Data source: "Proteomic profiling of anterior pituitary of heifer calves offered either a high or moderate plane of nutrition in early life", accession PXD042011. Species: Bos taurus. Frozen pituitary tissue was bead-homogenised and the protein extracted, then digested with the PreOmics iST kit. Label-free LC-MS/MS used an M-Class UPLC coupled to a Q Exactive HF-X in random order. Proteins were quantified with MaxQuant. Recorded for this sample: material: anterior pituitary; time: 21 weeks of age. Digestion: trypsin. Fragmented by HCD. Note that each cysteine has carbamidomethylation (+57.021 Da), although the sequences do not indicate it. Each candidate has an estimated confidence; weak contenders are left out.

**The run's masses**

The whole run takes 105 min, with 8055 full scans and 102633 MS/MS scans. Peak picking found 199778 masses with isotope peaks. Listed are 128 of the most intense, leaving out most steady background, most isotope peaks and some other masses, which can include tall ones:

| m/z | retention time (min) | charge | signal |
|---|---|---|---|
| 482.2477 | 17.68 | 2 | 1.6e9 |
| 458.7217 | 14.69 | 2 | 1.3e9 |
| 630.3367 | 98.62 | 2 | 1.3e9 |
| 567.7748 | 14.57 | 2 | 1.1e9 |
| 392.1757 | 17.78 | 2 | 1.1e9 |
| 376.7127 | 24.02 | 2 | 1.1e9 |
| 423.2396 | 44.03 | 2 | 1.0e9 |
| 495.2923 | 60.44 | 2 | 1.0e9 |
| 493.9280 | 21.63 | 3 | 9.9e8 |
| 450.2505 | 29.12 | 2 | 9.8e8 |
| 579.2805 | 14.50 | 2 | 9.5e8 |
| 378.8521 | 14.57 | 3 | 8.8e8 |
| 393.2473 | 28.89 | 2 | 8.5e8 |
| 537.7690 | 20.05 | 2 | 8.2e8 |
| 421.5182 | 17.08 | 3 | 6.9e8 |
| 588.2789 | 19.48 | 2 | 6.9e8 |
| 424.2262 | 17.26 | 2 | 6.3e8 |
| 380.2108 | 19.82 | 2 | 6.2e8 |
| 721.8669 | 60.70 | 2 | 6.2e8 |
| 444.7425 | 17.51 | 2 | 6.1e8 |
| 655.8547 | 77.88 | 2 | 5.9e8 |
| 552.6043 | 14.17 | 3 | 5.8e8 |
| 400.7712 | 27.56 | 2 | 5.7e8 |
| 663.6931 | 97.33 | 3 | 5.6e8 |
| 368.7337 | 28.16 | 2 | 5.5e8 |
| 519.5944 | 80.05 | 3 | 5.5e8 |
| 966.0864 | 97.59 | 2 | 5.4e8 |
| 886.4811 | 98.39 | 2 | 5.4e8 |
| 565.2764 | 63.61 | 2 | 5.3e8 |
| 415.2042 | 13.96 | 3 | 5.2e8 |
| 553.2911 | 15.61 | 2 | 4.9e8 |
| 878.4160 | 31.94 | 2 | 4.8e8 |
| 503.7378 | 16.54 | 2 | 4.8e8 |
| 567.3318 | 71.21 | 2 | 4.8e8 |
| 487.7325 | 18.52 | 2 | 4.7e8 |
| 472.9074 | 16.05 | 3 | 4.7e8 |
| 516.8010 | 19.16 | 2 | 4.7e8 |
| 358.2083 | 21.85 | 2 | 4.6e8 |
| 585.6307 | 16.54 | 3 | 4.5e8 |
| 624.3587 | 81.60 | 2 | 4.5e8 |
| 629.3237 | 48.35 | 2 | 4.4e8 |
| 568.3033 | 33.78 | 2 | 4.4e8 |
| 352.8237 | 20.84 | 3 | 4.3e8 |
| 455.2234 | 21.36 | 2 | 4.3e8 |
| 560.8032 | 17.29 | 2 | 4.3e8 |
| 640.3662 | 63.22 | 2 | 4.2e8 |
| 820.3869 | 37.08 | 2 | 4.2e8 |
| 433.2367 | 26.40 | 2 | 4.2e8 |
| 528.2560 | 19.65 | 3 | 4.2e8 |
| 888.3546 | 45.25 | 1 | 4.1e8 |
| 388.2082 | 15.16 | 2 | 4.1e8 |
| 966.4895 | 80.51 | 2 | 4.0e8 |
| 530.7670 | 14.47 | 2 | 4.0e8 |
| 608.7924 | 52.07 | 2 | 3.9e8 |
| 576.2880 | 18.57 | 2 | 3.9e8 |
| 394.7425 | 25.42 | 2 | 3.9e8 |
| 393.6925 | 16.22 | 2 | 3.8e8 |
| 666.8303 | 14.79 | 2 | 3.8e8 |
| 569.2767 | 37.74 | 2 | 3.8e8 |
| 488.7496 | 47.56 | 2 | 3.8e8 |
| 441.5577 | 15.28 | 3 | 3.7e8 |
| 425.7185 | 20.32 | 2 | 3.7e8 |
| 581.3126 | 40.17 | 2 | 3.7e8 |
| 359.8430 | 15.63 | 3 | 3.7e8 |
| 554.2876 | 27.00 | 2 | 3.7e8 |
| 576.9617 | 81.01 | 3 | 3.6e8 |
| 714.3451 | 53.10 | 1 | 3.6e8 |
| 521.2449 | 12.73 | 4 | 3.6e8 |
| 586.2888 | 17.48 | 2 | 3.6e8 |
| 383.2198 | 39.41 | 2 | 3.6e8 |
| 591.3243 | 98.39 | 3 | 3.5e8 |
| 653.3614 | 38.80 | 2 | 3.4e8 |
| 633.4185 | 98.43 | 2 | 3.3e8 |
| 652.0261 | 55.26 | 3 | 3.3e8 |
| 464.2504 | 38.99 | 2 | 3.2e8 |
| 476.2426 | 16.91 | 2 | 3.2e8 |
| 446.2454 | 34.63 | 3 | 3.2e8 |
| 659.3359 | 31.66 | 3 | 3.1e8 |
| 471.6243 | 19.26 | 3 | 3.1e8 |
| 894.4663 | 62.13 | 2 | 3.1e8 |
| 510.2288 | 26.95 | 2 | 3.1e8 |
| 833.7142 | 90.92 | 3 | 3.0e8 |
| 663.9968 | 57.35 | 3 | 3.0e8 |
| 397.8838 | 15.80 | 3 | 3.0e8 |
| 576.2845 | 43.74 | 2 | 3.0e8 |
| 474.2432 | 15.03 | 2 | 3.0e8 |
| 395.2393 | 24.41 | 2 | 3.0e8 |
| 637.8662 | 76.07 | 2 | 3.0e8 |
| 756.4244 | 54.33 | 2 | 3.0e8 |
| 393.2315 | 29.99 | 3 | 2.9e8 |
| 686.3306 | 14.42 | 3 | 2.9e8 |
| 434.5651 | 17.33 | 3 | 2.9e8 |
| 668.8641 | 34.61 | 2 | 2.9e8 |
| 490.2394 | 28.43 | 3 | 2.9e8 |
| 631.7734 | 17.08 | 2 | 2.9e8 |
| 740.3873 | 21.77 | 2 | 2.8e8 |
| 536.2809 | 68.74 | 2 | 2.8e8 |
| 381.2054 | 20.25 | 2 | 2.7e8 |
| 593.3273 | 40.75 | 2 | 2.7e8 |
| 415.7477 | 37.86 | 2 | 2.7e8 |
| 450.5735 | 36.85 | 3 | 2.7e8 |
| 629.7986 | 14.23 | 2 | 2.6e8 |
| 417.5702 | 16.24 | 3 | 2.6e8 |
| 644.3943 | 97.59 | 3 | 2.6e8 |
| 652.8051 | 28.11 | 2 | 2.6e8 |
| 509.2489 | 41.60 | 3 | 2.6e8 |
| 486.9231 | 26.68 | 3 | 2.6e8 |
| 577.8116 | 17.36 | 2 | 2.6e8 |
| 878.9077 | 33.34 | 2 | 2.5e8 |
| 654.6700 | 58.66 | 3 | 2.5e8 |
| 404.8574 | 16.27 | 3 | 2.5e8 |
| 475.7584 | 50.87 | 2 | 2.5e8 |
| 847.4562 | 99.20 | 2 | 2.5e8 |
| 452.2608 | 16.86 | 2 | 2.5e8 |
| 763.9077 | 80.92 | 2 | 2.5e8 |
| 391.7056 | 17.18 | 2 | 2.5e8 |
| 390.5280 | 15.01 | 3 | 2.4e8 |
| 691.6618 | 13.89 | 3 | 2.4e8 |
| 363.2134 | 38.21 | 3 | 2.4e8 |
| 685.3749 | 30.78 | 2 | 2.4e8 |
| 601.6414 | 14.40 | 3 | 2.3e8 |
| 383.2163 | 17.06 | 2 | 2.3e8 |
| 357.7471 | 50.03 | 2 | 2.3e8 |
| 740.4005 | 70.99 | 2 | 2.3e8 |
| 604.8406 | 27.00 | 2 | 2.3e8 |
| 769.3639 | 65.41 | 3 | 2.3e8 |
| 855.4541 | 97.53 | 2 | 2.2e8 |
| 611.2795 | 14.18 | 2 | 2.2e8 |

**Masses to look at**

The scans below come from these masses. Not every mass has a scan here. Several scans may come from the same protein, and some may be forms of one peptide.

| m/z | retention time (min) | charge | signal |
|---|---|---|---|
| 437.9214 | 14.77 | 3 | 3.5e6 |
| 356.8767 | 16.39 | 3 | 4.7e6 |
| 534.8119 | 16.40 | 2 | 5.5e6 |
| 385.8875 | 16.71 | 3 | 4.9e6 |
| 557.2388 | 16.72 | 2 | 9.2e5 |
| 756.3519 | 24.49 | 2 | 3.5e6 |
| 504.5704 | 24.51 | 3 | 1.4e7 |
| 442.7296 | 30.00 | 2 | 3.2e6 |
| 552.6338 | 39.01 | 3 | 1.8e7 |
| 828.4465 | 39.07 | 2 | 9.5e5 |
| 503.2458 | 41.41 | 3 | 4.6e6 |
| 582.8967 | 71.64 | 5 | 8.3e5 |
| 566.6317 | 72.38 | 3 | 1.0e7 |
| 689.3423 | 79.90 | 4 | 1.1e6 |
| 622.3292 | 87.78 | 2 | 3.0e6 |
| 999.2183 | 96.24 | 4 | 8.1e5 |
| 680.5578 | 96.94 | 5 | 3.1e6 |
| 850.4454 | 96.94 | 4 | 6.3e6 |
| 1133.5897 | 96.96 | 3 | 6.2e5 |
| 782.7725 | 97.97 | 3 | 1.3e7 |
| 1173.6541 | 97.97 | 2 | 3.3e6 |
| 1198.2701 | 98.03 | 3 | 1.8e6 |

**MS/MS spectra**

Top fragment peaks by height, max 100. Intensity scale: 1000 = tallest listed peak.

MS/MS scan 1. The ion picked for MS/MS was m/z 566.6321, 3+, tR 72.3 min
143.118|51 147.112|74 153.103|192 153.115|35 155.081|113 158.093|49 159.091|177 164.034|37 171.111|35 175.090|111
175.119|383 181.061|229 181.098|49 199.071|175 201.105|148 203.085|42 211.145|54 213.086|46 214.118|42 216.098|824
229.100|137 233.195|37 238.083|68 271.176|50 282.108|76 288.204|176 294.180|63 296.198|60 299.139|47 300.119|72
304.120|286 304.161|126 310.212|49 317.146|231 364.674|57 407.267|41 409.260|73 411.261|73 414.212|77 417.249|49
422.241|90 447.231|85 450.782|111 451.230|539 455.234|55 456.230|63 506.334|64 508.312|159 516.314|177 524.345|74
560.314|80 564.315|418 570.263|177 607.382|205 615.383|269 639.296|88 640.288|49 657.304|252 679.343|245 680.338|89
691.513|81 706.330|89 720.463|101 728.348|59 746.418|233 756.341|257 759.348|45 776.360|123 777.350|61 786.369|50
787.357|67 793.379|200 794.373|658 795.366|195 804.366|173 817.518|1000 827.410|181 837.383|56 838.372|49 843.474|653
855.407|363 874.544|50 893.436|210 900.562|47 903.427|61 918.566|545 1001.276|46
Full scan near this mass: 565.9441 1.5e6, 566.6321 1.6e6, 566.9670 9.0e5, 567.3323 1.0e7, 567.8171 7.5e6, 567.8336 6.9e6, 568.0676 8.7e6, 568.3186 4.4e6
Rank 1: SPNRDWVPMVVELR
Certainty: 99%
Other possibilities: none close
Annotated peaks:
843.474	y7+
175.119	y1+
855.407	b7+
615.383	y5+
756.341	b6+
746.418	y6+
827.410	a7+
570.263	b5+
159.091	immonium W
516.314	y4+
288.204	y2+
422.241	y7++
282.108	b3-NH3+
728.348	a6+
455.234	b4+
271.176	y2-NH3+
158.093	y1-NH3+
417.249	y3+
299.139	b3+
Likely co-fragmented peptide: SQTPLVTLFK (2+, m/z 567.33): y1+ 147.112, b2+ 216.098, y2+ 294.180, b3+ 317.146, y3+ 407.267, y4+ 508.312, y5+ 607.382, y6+ 720.463, y7+ 817.518, y8+ 918.566

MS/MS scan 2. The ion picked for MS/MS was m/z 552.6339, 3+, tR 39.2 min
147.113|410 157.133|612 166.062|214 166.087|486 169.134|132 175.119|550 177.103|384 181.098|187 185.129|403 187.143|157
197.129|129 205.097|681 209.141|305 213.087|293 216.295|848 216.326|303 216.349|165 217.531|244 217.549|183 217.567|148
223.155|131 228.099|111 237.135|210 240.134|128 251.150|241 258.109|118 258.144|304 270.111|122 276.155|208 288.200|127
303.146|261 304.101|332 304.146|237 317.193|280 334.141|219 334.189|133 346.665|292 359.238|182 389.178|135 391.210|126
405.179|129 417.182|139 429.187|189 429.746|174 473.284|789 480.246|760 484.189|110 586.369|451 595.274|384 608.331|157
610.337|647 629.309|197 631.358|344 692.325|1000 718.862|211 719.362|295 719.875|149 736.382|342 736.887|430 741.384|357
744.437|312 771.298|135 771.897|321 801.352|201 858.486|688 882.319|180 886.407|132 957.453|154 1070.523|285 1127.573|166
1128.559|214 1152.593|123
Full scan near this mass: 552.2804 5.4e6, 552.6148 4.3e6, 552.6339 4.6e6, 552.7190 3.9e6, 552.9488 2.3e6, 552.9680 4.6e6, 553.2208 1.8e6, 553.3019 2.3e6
Rank 1: IAYRPPDQELGVAAR
Certainty: 99%
Other possibilities: none close
Annotated peaks:
473.284	y5+
157.133	a2+
175.119	y1+
586.369	y6+
736.887	y13++ 13C
185.129	b2+
741.384	b14++
736.382	y13++
771.897	y14++
1070.523	b9+
317.193	y3+
391.210	internal AYR
1152.593	y11+

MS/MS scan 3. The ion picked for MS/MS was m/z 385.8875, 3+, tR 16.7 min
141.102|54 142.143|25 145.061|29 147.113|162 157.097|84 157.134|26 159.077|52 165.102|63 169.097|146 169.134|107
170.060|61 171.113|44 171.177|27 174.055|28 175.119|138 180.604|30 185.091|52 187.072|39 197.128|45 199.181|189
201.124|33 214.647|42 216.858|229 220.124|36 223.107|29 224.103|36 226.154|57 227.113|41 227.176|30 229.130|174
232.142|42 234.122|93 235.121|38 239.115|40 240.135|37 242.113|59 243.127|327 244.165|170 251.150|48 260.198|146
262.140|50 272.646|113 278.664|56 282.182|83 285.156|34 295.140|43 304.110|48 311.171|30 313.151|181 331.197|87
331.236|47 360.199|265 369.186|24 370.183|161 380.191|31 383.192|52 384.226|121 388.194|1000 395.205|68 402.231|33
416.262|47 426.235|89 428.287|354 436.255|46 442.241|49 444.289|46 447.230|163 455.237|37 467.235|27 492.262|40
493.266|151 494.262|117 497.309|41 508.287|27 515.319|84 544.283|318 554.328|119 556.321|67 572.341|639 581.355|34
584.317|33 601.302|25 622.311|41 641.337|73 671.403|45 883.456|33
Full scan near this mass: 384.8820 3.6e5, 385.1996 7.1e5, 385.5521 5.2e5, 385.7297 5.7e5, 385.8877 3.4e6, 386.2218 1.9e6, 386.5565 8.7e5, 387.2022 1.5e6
Rank 1: SRGSPVGSPALK
Certainty: 99%
Other possibilities: none close
Annotated peaks:
388.194	b4+
572.341	y6+
428.287	y4+
243.127	b5++
360.199	a4+
313.151	internal GSPA
147.113	y1+
370.183	b4-H2O+
260.198	y2+
169.097	internal PA
554.328	y6-H2O+
169.134	internal PV-CO
234.122	b5-H2O++
157.097	internal VG
515.319	y5+
282.182	internal PAL
641.337	b7+
556.321	a6+
242.113	internal GSP
141.102	internal PA-CO
185.091	internal SP
331.236	y3+
671.403	y7+
197.128	internal PV
214.647	y4++
497.309	y5-H2O+
227.113	b2-NH3+
224.103	internal GSP-H2O
584.317	b6+
145.061	internal GS
467.235	b5-H2O+

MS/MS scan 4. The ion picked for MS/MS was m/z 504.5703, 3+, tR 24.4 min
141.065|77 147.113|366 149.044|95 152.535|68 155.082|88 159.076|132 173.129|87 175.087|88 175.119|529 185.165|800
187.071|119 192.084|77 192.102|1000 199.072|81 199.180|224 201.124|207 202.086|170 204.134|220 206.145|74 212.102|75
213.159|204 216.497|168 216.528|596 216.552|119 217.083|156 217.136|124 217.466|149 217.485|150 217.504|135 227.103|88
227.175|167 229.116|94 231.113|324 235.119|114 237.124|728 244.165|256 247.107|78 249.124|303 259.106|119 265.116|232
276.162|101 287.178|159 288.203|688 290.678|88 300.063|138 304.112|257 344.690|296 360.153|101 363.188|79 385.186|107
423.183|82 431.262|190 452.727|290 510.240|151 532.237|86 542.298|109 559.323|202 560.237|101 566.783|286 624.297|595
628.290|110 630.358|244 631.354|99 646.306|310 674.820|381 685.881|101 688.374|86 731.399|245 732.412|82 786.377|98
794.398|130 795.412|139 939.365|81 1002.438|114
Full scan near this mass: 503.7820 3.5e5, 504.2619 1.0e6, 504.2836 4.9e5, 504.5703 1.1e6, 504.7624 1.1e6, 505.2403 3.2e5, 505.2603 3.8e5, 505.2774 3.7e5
Rank 1: YTDLDTDDRELR
Certainty: 99%
Other possibilities: none close
Annotated peaks:
237.124	a2+
288.203	y2+
624.297	y10++
175.119	y1+
674.820	y11++
344.690	y5++
452.727	y7++
566.783	y9++
265.116	b2+
287.178	y4++
510.240	y8++
786.377	y6-NH3+
688.374	y5+
939.365	b8+
247.107	b2-H2O+

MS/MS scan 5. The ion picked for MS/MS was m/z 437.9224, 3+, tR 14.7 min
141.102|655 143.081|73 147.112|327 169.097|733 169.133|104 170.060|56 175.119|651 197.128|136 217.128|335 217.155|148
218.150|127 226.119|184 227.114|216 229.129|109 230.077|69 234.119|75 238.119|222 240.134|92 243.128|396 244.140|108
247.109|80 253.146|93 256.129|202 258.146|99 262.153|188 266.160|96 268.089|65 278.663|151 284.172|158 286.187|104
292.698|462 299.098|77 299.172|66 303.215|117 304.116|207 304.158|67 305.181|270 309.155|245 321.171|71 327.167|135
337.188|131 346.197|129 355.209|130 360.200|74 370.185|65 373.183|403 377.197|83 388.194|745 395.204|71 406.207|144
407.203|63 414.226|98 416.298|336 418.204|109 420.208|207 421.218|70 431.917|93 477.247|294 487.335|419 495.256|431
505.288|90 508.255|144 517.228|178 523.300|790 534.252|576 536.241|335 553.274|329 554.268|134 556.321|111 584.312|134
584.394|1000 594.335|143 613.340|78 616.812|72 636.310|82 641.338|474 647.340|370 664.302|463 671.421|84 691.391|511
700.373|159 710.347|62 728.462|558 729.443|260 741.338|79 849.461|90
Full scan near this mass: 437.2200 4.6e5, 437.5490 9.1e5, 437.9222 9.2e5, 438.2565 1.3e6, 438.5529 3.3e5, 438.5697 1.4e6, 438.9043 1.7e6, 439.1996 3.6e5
Against scan 3, the neutral mass is about 156.10 Da heavier. Recurring here: scan 3's b4+, b5++, b6+ and b7+. Moved by the same mass, divided by the ion's charge: scan 3's y1+ to 303.215 (y2+ here), y2+ to 416.298 (y3+ here), y3+ to 487.335 (y4+ here), y4+ to 584.394 (y5+ here), y4++ to 292.698 (y5++ here).
Rank 1: SRGSPVGSPALKR
Certainty: 99%
Other possibilities: none close
Annotated peaks:
584.394	y5+
388.194	b4+
175.119	y1+
641.338	b7+
292.698	y5++
487.335	y4+
243.128	b5++
416.298	y3+
238.119	internal SPA-H2O
227.114	b2-NH3+
256.129	internal SPA
584.312	b6+
303.215	y2+
556.321	a6+
244.140	b2+
286.187	y2-NH3+
431.917	precursor-H2O+++
671.421	y6+
613.340	a7+
234.119	b5-H2O++
360.200	a4+
321.171	b7++
370.185	b4-H2O+
Likely co-fragmented peptide: SREYQLNDSAK (3+, m/z 437.55): y1+ 147.112, y2+ 218.150, y3+ 305.181, b3+ 373.183, y4+ 420.208, y5+ 534.252, y6+ 647.340, b5+ 664.302

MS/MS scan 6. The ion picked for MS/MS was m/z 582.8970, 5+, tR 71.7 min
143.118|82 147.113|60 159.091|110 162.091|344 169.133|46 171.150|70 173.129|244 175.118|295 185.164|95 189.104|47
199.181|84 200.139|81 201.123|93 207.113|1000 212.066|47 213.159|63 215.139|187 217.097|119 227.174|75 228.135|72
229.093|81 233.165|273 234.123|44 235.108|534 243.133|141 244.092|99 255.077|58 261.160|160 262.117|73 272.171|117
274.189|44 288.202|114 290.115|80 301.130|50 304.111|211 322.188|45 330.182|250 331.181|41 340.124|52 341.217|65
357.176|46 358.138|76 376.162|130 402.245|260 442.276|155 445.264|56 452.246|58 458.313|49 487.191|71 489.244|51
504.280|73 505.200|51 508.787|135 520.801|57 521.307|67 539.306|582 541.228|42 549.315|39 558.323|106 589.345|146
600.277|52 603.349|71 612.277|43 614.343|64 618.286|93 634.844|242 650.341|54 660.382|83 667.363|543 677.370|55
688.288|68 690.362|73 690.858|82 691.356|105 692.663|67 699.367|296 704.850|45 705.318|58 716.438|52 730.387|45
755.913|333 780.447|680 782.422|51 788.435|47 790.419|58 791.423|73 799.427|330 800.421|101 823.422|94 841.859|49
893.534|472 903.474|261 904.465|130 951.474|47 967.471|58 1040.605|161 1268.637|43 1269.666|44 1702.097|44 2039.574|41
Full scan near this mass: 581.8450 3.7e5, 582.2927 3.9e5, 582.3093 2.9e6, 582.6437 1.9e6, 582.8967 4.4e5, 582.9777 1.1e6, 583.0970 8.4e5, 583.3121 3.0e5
Rank 1: VVYHHDDKDGSLSDNLVLLMVDGGRR
Certainty: 90%
Other possibilities: none close
Annotated peaks:
175.118	y1+
903.474	y8+
330.182	y6++
508.787	y9++
558.323	y10++
618.286	b11-H2O++
171.150	a2+
452.246	y8++
445.264	y4+
841.859	b15++
549.315	y10-H2O++
Likely co-fragmented peptide: FSLENNFLLQHNIR (3+, m/z 582.31): b2+ 235.108, y2+ 288.202, y3+ 402.245, y4+ 539.306, y5+ 667.363, b6+ 705.318, y6+ 780.447, y7+ 893.534, y8+ 1040.605

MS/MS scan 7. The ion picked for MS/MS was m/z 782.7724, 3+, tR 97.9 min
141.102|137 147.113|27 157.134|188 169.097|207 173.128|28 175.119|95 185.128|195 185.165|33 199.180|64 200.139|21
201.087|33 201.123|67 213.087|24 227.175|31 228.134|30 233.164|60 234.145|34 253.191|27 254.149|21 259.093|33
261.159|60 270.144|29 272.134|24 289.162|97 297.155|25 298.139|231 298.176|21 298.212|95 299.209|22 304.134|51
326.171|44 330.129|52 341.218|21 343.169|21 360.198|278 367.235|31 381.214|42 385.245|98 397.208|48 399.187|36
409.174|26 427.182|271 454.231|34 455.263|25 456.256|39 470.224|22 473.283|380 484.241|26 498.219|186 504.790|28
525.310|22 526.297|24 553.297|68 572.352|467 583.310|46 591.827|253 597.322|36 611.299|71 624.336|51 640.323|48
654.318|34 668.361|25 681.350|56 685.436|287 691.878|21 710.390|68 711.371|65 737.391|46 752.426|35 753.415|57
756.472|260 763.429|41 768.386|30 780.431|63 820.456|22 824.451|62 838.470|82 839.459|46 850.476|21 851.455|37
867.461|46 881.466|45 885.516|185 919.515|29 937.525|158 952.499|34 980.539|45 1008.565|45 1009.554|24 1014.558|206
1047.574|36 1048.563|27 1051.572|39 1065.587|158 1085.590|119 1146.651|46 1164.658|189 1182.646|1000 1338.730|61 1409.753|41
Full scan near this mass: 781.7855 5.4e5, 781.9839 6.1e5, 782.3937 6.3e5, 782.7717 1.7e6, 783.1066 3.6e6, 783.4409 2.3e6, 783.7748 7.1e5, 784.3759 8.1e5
Rank 1: ALLSPDLAGVAGVPAEEAIVLANR
Certainty: 99%
Other possibilities: none close
Annotated peaks:
1182.646	y11+
572.352	y5+
473.283	y4+
685.436	y6+
360.198	y3+
427.182	internal PAEE
756.472	y7+
591.827	y11++
298.139	internal PAE
169.097	internal PA
1014.558	y9+
185.128	b2+
1164.658	b13+
157.134	a2+
498.219	internal PAEEA
885.516	y8+
1065.587	b12+
141.102	internal PA-CO
1085.590	y10+
385.245	b4+
289.162	y2+
298.212	b3+
175.119	y1+
838.470	b9+
611.299	internal PAEEAI
553.297	internal PDLAGV
201.123	internal LS
199.180	internal LL-CO
1338.730	y13+
330.129	internal AEE
397.208	internal PDLA
1146.651	b13-H2O+
583.310	y11-NH3++
1008.565	b11+
326.171	internal PDL
763.429	b8-H2O+
456.256	y4-NH3+
597.322	b6+
1047.574	b12-H2O+
454.231	internal PDLAG
201.087	internal AE
259.093	internal EE
227.175	internal LL
367.235	b4-H2O+
228.134	internal AGV
919.515	b10-H2O+
173.128	internal LS-CO
213.087	internal PD
272.134	y2-NH3+
820.456	b9-H2O+
343.169	y3-NH3+
298.176	internal LSP
254.149	internal GVP
341.218	internal LAGV

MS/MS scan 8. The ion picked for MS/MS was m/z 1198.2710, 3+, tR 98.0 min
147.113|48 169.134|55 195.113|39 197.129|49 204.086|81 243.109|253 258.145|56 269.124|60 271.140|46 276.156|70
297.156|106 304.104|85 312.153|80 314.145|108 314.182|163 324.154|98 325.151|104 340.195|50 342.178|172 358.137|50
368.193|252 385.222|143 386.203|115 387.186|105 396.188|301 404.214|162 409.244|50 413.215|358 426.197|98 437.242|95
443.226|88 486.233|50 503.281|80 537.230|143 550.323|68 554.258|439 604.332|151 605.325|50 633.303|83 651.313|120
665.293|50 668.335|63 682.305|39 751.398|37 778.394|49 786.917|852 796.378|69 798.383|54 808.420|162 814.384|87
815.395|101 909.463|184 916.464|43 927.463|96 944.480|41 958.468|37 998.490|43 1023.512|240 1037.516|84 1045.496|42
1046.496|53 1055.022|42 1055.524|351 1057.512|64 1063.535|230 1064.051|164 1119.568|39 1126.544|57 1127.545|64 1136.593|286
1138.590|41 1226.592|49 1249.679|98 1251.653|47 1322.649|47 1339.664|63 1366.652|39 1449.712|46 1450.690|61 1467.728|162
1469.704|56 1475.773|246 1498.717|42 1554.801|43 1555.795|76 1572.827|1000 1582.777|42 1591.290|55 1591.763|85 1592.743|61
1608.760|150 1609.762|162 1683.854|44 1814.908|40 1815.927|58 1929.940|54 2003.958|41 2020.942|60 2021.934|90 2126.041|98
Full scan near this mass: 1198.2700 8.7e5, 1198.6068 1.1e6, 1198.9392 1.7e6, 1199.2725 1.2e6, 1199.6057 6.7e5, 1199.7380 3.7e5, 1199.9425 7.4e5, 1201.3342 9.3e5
Rank 1: AGNVAPGTFTFYLQPVDNQPPEILNTGFTVQEK
Certainty: 99%
Other possibilities: none close
Annotated peaks:
1572.827	y14+
786.917	y14++
554.258	internal PVDNQ
413.215	b5+
396.188	b5-NH3+
1136.593	y10+
243.109	b3+
1475.773	y13+
1023.512	y9+
909.463	y8+
342.178	b4+
314.182	a4+
404.214	y3+
808.420	y7+
1467.728	b14+
604.332	y5+
385.222	a5+
651.313	b8-NH3+
386.203	y3-H2O+
387.186	y3-NH3+
325.151	b4-NH3+
815.395	b9+
324.154	internal PPE
426.197	internal PVDN
1249.679	y11+
437.242	internal PPEI
312.153	internal PVD
503.281	y4+
1555.795	y14-NH3+
276.156	y2+
550.323	internal PPEIL
668.335	b8+
1339.664	b13+
1450.690	b14-NH3+
258.145	y2-H2O+
169.134	internal PV-CO
1929.940	y17+
798.383	b9-NH3+
1046.496	b11-NH3+
358.137	internal DNQ
1226.592	b12+
197.129	internal PV
778.394	y14-NH3++
147.113	y1+
1322.649	b13-NH3+
1449.712	b14-H2O+
271.140	internal GNV
1683.854	y15-NH3+
1554.801	y14-H2O+
1055.022	y19-NH3++
2003.958	b19-NH3+
1814.908	y16+
195.113	internal PP
1119.568	y10-NH3+
751.398	y6+

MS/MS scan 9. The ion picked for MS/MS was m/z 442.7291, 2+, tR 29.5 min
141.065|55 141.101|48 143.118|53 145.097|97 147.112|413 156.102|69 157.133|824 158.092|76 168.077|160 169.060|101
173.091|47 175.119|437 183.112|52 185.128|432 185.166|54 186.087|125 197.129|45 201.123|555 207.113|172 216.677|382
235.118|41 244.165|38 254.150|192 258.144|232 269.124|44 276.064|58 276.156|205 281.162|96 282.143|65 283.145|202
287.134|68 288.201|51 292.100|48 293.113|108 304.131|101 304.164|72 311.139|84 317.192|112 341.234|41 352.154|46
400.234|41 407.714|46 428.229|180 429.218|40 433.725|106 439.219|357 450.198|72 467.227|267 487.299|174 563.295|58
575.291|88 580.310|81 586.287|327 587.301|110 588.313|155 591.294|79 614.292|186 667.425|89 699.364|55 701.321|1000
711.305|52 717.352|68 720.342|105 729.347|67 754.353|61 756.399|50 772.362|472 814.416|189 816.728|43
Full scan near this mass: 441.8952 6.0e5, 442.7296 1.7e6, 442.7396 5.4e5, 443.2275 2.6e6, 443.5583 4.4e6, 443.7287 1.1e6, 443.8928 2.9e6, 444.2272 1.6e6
Rank 1: QGIFYEK
Certainty: 99%
Other possibilities: none close
Annotated peaks:
147.112	y1+
439.219	y3+
586.287	y4+
258.144	y2-H2O+
276.156	y2+
428.229	b4-H2O+
168.077	b2-H2O+
186.087	b2+
433.725	precursor-H2O++
720.342	b6-H2O+
169.060	b2-NH3+
281.162	b3-H2O+
591.294	b5-H2O+
158.092	a2+
282.143	b3-NH3+
699.364	y5+
756.399	y6+
429.218	b4-NH3+

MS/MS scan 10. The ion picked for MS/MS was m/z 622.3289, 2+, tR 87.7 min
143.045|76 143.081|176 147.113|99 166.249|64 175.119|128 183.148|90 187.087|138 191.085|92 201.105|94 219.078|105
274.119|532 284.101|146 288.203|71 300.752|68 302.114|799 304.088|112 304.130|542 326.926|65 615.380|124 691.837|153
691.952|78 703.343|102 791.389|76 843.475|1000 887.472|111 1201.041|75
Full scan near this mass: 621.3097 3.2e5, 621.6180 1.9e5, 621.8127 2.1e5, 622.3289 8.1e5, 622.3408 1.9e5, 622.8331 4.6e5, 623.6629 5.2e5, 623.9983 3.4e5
Compared with scan 1, the neutral mass is about 454.23 Da lighter. The peaks in common include that scan's y1+, y2+, y5+ and y7+. Moved by the same mass: scan 1's b6+ to 302.114 (b2+ here).
Rank 1: DWVPMVVELR
Certainty: 99%
Other possibilities: none close
Annotated peaks:
843.475	y7+
302.114	b2+
274.119	a2+
284.101	b2-H2O+
175.119	y1+
615.380	y5+
288.203	y2+

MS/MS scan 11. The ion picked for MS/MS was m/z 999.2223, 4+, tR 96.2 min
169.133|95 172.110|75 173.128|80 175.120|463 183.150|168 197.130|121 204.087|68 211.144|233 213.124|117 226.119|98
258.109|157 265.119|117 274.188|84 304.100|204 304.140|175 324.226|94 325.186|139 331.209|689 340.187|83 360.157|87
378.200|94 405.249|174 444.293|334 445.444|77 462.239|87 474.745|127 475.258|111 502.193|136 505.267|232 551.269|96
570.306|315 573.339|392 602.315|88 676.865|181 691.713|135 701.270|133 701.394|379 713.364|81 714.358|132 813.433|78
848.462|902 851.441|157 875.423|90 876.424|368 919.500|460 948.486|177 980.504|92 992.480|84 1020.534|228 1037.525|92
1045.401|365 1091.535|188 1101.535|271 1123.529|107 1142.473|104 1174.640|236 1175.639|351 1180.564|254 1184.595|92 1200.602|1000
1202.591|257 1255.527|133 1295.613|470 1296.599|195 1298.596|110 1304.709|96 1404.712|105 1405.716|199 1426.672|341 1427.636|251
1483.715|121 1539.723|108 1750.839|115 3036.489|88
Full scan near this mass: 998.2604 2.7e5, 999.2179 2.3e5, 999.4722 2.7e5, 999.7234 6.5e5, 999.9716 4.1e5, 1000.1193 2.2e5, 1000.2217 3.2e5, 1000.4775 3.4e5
Rank 1: YGELLHYPQVPGSASEGDSQEPLLMDCTAFQELGVR
Certainty: 99%
Other possibilities: none close
Annotated peaks:
1200.602	b10+
848.462	y7+
331.209	y3+
1295.613	y11+
175.120	y1+
919.500	y8+
573.339	y5+
701.394	y6+
876.424	b7+
444.293	y4+
1101.535	b9+
1180.564	y10+
211.144	internal PL
1020.534	y9+
183.150	internal PL-CO
258.109	internal QE
325.186	internal PQV
197.130	internal VP
1539.723	y13+
226.119	internal PQ
551.269	b9++
169.133	internal VP-CO
324.226	internal PLL
875.423	y15++
360.157	internal LMD
274.188	y2+
340.187	internal EPL
713.364	b6+

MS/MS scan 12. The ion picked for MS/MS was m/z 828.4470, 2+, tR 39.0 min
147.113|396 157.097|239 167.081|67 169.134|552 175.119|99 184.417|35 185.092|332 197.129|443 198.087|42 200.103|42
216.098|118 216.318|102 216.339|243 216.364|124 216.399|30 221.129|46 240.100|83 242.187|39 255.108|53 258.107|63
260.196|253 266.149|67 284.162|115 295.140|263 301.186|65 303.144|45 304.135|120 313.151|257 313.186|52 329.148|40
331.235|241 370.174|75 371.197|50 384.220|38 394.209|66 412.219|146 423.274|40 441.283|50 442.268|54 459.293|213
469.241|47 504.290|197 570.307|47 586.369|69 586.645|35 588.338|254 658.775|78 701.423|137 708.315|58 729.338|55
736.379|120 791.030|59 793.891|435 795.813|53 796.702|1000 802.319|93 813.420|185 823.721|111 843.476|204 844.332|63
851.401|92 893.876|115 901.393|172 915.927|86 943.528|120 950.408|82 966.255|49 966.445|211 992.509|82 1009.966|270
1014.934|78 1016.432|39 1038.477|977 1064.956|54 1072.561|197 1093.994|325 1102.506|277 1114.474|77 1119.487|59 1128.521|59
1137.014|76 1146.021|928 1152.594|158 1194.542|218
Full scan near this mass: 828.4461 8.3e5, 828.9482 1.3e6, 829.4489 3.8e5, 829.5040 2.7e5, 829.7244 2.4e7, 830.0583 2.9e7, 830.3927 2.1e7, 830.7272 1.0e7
The same neutral mass as scan 2, at another charge and at about the same time. Recurring here: that scan's y1+, y6+, y11+ and y13++.
Rank 1: IAYRPPDQELGVAAR
Certainty: 90%
Other possibilities: none close
Annotated peaks:
843.476	y8+
504.290	b4+
813.420	b7+
1152.594	y11+
736.379	y13++
175.119	y1+
586.369	y6+

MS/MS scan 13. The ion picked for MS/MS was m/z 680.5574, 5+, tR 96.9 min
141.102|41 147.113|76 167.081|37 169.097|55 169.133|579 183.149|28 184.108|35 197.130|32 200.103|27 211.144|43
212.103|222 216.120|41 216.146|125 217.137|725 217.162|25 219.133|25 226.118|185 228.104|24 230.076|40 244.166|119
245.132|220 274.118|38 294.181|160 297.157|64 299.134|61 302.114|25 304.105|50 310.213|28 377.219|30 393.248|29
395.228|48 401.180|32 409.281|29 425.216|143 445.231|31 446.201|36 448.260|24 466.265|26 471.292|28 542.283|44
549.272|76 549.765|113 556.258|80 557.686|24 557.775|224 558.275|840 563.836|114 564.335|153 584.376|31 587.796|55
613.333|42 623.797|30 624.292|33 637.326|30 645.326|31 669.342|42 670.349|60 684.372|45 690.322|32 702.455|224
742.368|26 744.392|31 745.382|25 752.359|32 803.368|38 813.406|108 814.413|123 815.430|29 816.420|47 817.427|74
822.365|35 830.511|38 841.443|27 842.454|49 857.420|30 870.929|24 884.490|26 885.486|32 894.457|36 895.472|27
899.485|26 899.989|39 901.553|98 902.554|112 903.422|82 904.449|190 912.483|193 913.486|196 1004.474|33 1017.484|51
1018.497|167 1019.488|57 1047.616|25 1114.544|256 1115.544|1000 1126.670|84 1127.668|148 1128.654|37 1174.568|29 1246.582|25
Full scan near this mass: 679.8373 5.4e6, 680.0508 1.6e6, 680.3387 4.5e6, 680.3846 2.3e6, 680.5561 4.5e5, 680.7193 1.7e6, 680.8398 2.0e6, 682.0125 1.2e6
Rank 1: GHHILSETELGVNDVDTDVAHITFTLIQVPK
Certainty: 90%
Other possibilities: none close
Annotated peaks:
425.216	b12+++
244.166	y2+
147.113	y1+
587.796	b11++
899.989	y16++ 13C
1004.474	b9+
584.376	y5+
445.231	b4+
857.420	b8-H2O+
637.326	b12++
1174.568	b11+
471.292	y4+
899.485	y16++
Likely co-fragmented peptide: APPSIFAEVPQAQPVLVFK (3+, m/z 680.05): b2+ 169.097, y2+ 294.181, y3+ 393.248, b5+ 466.265, b6+ 613.333, b7+ 684.372, y6+ 702.455, y7+ 830.511, y8+ 901.553, b9+ 912.483

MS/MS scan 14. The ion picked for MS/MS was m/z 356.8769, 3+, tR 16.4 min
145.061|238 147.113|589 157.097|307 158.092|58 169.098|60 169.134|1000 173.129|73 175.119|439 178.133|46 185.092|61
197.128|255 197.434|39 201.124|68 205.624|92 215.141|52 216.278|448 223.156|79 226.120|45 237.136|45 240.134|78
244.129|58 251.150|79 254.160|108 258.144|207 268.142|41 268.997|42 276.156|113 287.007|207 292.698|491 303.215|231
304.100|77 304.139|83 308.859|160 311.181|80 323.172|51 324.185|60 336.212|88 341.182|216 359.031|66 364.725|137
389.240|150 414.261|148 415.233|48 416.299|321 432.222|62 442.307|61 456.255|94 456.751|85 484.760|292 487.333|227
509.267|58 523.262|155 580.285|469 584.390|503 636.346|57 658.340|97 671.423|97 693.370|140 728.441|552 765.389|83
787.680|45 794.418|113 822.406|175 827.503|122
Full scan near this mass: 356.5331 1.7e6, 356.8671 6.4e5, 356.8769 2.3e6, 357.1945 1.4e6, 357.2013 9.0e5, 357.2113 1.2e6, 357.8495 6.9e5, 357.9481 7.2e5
Against scan 5, the neutral mass is about 243.14 Da lighter. Recurring here: scan 5's y1+, y2+, y3+, y4+, y5+, y5++ and y6+. Moved by the same mass: scan 5's b4+ to 145.061 (b2+ here), b6+ to 341.182 (b4+ here).
Rank 1: GSPVGSPALKR
Certainty: 99%
Other possibilities: none close
Annotated peaks:
728.441	y7+
584.390	y5+
292.698	y5++
175.119	y1+
416.299	y3+
145.061	b2+
303.215	y2+
487.333	y4+
341.182	b4+
308.859	y9+++
414.261	y8++
364.725	y7++
827.503	y8+
671.423	y6+
336.212	y6++
158.092	y1-NH3+
244.129	internal VGS
323.172	b4-H2O+
226.120	internal VGS-H2O

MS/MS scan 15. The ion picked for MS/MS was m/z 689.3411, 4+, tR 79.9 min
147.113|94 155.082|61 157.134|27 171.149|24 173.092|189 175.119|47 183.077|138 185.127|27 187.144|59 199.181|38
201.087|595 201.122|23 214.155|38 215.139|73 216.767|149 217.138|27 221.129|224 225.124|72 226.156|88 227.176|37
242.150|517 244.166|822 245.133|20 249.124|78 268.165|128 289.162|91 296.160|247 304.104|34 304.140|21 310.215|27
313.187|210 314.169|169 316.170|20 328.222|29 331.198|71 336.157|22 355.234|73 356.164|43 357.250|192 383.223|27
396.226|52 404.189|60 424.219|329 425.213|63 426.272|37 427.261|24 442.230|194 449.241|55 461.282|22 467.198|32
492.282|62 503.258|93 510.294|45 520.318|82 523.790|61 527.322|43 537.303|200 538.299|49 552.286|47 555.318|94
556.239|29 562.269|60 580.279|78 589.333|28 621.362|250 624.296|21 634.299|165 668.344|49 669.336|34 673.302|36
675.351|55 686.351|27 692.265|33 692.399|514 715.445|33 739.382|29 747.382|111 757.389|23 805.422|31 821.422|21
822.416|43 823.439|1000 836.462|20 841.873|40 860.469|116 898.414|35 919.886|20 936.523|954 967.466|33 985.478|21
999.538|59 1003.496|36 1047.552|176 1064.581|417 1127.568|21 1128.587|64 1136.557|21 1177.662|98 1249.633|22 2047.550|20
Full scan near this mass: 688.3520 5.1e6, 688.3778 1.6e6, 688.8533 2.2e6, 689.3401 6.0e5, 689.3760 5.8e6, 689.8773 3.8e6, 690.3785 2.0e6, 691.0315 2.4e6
Rank 1: VVYHHDDKDGSLSDNLVLLMVDGGR
Certainty: 90%
Other possibilities: none close
Annotated peaks:
823.439	y16++
634.299	y6+
860.469	y8+
747.382	y7+
503.258	y5+
289.162	y3+
404.189	y4+
175.119	y1+
841.873	b15++
898.414	b16++
686.351	y13-NH3++
171.149	a2+
Likely co-fragmented peptide: EALQLMATYLPK (2+, m/z 689.38): y1+ 147.113, b2+ 201.087, y2+ 244.166, b3+ 314.169, y3+ 357.250, b4+ 442.230, b5+ 555.318, y5+ 621.362, y6+ 692.399, b7+ 757.389, y8+ 936.523, y9+ 1064.581, y10+ 1177.662

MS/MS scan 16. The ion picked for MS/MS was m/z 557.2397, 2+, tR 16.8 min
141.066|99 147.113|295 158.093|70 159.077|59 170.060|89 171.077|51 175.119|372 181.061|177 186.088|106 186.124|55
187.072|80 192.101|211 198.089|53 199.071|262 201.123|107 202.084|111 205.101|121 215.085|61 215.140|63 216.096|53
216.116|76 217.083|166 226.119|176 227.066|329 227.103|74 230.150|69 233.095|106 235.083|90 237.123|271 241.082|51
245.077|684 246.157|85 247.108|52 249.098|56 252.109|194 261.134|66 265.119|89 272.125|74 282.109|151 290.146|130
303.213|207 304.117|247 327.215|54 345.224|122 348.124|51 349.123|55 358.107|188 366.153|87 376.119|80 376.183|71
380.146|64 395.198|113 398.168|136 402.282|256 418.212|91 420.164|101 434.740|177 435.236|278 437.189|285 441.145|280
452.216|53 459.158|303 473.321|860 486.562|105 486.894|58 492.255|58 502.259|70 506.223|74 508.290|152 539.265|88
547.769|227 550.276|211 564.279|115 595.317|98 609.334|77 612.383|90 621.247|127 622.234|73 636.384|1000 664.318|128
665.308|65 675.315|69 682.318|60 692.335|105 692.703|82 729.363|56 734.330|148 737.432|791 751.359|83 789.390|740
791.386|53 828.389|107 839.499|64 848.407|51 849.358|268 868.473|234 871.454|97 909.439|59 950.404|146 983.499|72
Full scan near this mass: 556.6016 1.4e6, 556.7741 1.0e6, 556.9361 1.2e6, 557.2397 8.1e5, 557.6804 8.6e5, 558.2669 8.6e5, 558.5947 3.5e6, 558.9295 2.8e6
Compared with scan 4, this peptide measures about 398.22 Da lighter. Recurring here: scan 4's b2+ and y1+. Moved by the same mass: that scan's y5+ to 290.146 (y2+ here).
Rank 1: YTDLDTDDR
Certainty: 90%
Other possibilities: none close
Annotated peaks:
175.119	y1+
237.123	a2+
849.358	y7+
734.330	y6+
950.404	y8+
290.146	y2+
621.247	y5+
265.119	b2+
506.223	y4+
158.093	y1-NH3+
380.146	b3+
247.108	b2-H2O+

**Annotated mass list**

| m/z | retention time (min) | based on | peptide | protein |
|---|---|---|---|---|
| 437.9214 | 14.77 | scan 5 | SRGSPVGSPALKR | FREM2 |
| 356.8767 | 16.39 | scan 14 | GSPVGSPALKR | FREM2 |
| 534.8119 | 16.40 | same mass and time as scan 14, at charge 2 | GSPVGSPALKR | FREM2 |
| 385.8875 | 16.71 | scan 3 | SRGSPVGSPALK | FREM2 |
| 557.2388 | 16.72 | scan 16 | YTDLDTDDR | FREM2 |
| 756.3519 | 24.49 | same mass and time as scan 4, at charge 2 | YTDLDTDDRELR | FREM2 |
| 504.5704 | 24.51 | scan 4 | YTDLDTDDRELR | FREM2 |
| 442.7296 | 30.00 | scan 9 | QGIFYEK | FREM2 |
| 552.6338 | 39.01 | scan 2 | IAYRPPDQELGVAAR | FREM2 |
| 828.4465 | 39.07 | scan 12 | IAYRPPDQELGVAAR | FREM2 |
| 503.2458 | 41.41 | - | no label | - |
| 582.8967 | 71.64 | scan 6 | VVYHHDDKDGSLSDNLVLLMVDGGRR | FREM2 |
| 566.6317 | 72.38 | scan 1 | SPNRDWVPMVVELR | FREM2 |
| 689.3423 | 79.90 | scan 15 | VVYHHDDKDGSLSDNLVLLMVDGGR | FREM2 |
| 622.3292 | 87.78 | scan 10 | DWVPMVVELR | FREM2 |
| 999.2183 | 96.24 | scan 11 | YGELLHYPQVPGSASEGDSQEPLLMDCTAFQELGVR | FREM2 |
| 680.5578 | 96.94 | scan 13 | GHHILSETELGVNDVDTDVAHITFTLIQVPK | FREM2 |
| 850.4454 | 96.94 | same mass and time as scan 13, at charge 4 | GHHILSETELGVNDVDTDVAHITFTLIQVPK | FREM2 |
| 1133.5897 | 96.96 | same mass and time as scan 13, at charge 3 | GHHILSETELGVNDVDTDVAHITFTLIQVPK | FREM2 |
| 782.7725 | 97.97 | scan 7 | ALLSPDLAGVAGVPAEEAIVLANR | FREM2 |
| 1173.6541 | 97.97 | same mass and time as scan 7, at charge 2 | ALLSPDLAGVAGVPAEEAIVLANR | FREM2 |
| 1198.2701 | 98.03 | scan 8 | AGNVAPGTFTFYLQPVDNQPPEILNTGFTVQEK | FREM2 |

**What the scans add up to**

- Scans 1, 2, 3, 4, 5, 6, 7, 8, 9, 10, 11, 12, 13, 14, 15 and 16: 15 peptides of FRAS1-related extracellular matrix protein 2 (FREM2, F1MFH3). These scans cover residues 54-77, 230-265, 274-300, 517-542, 632-638, 728-739, 784-798 and 810-873 of its 3172 residues.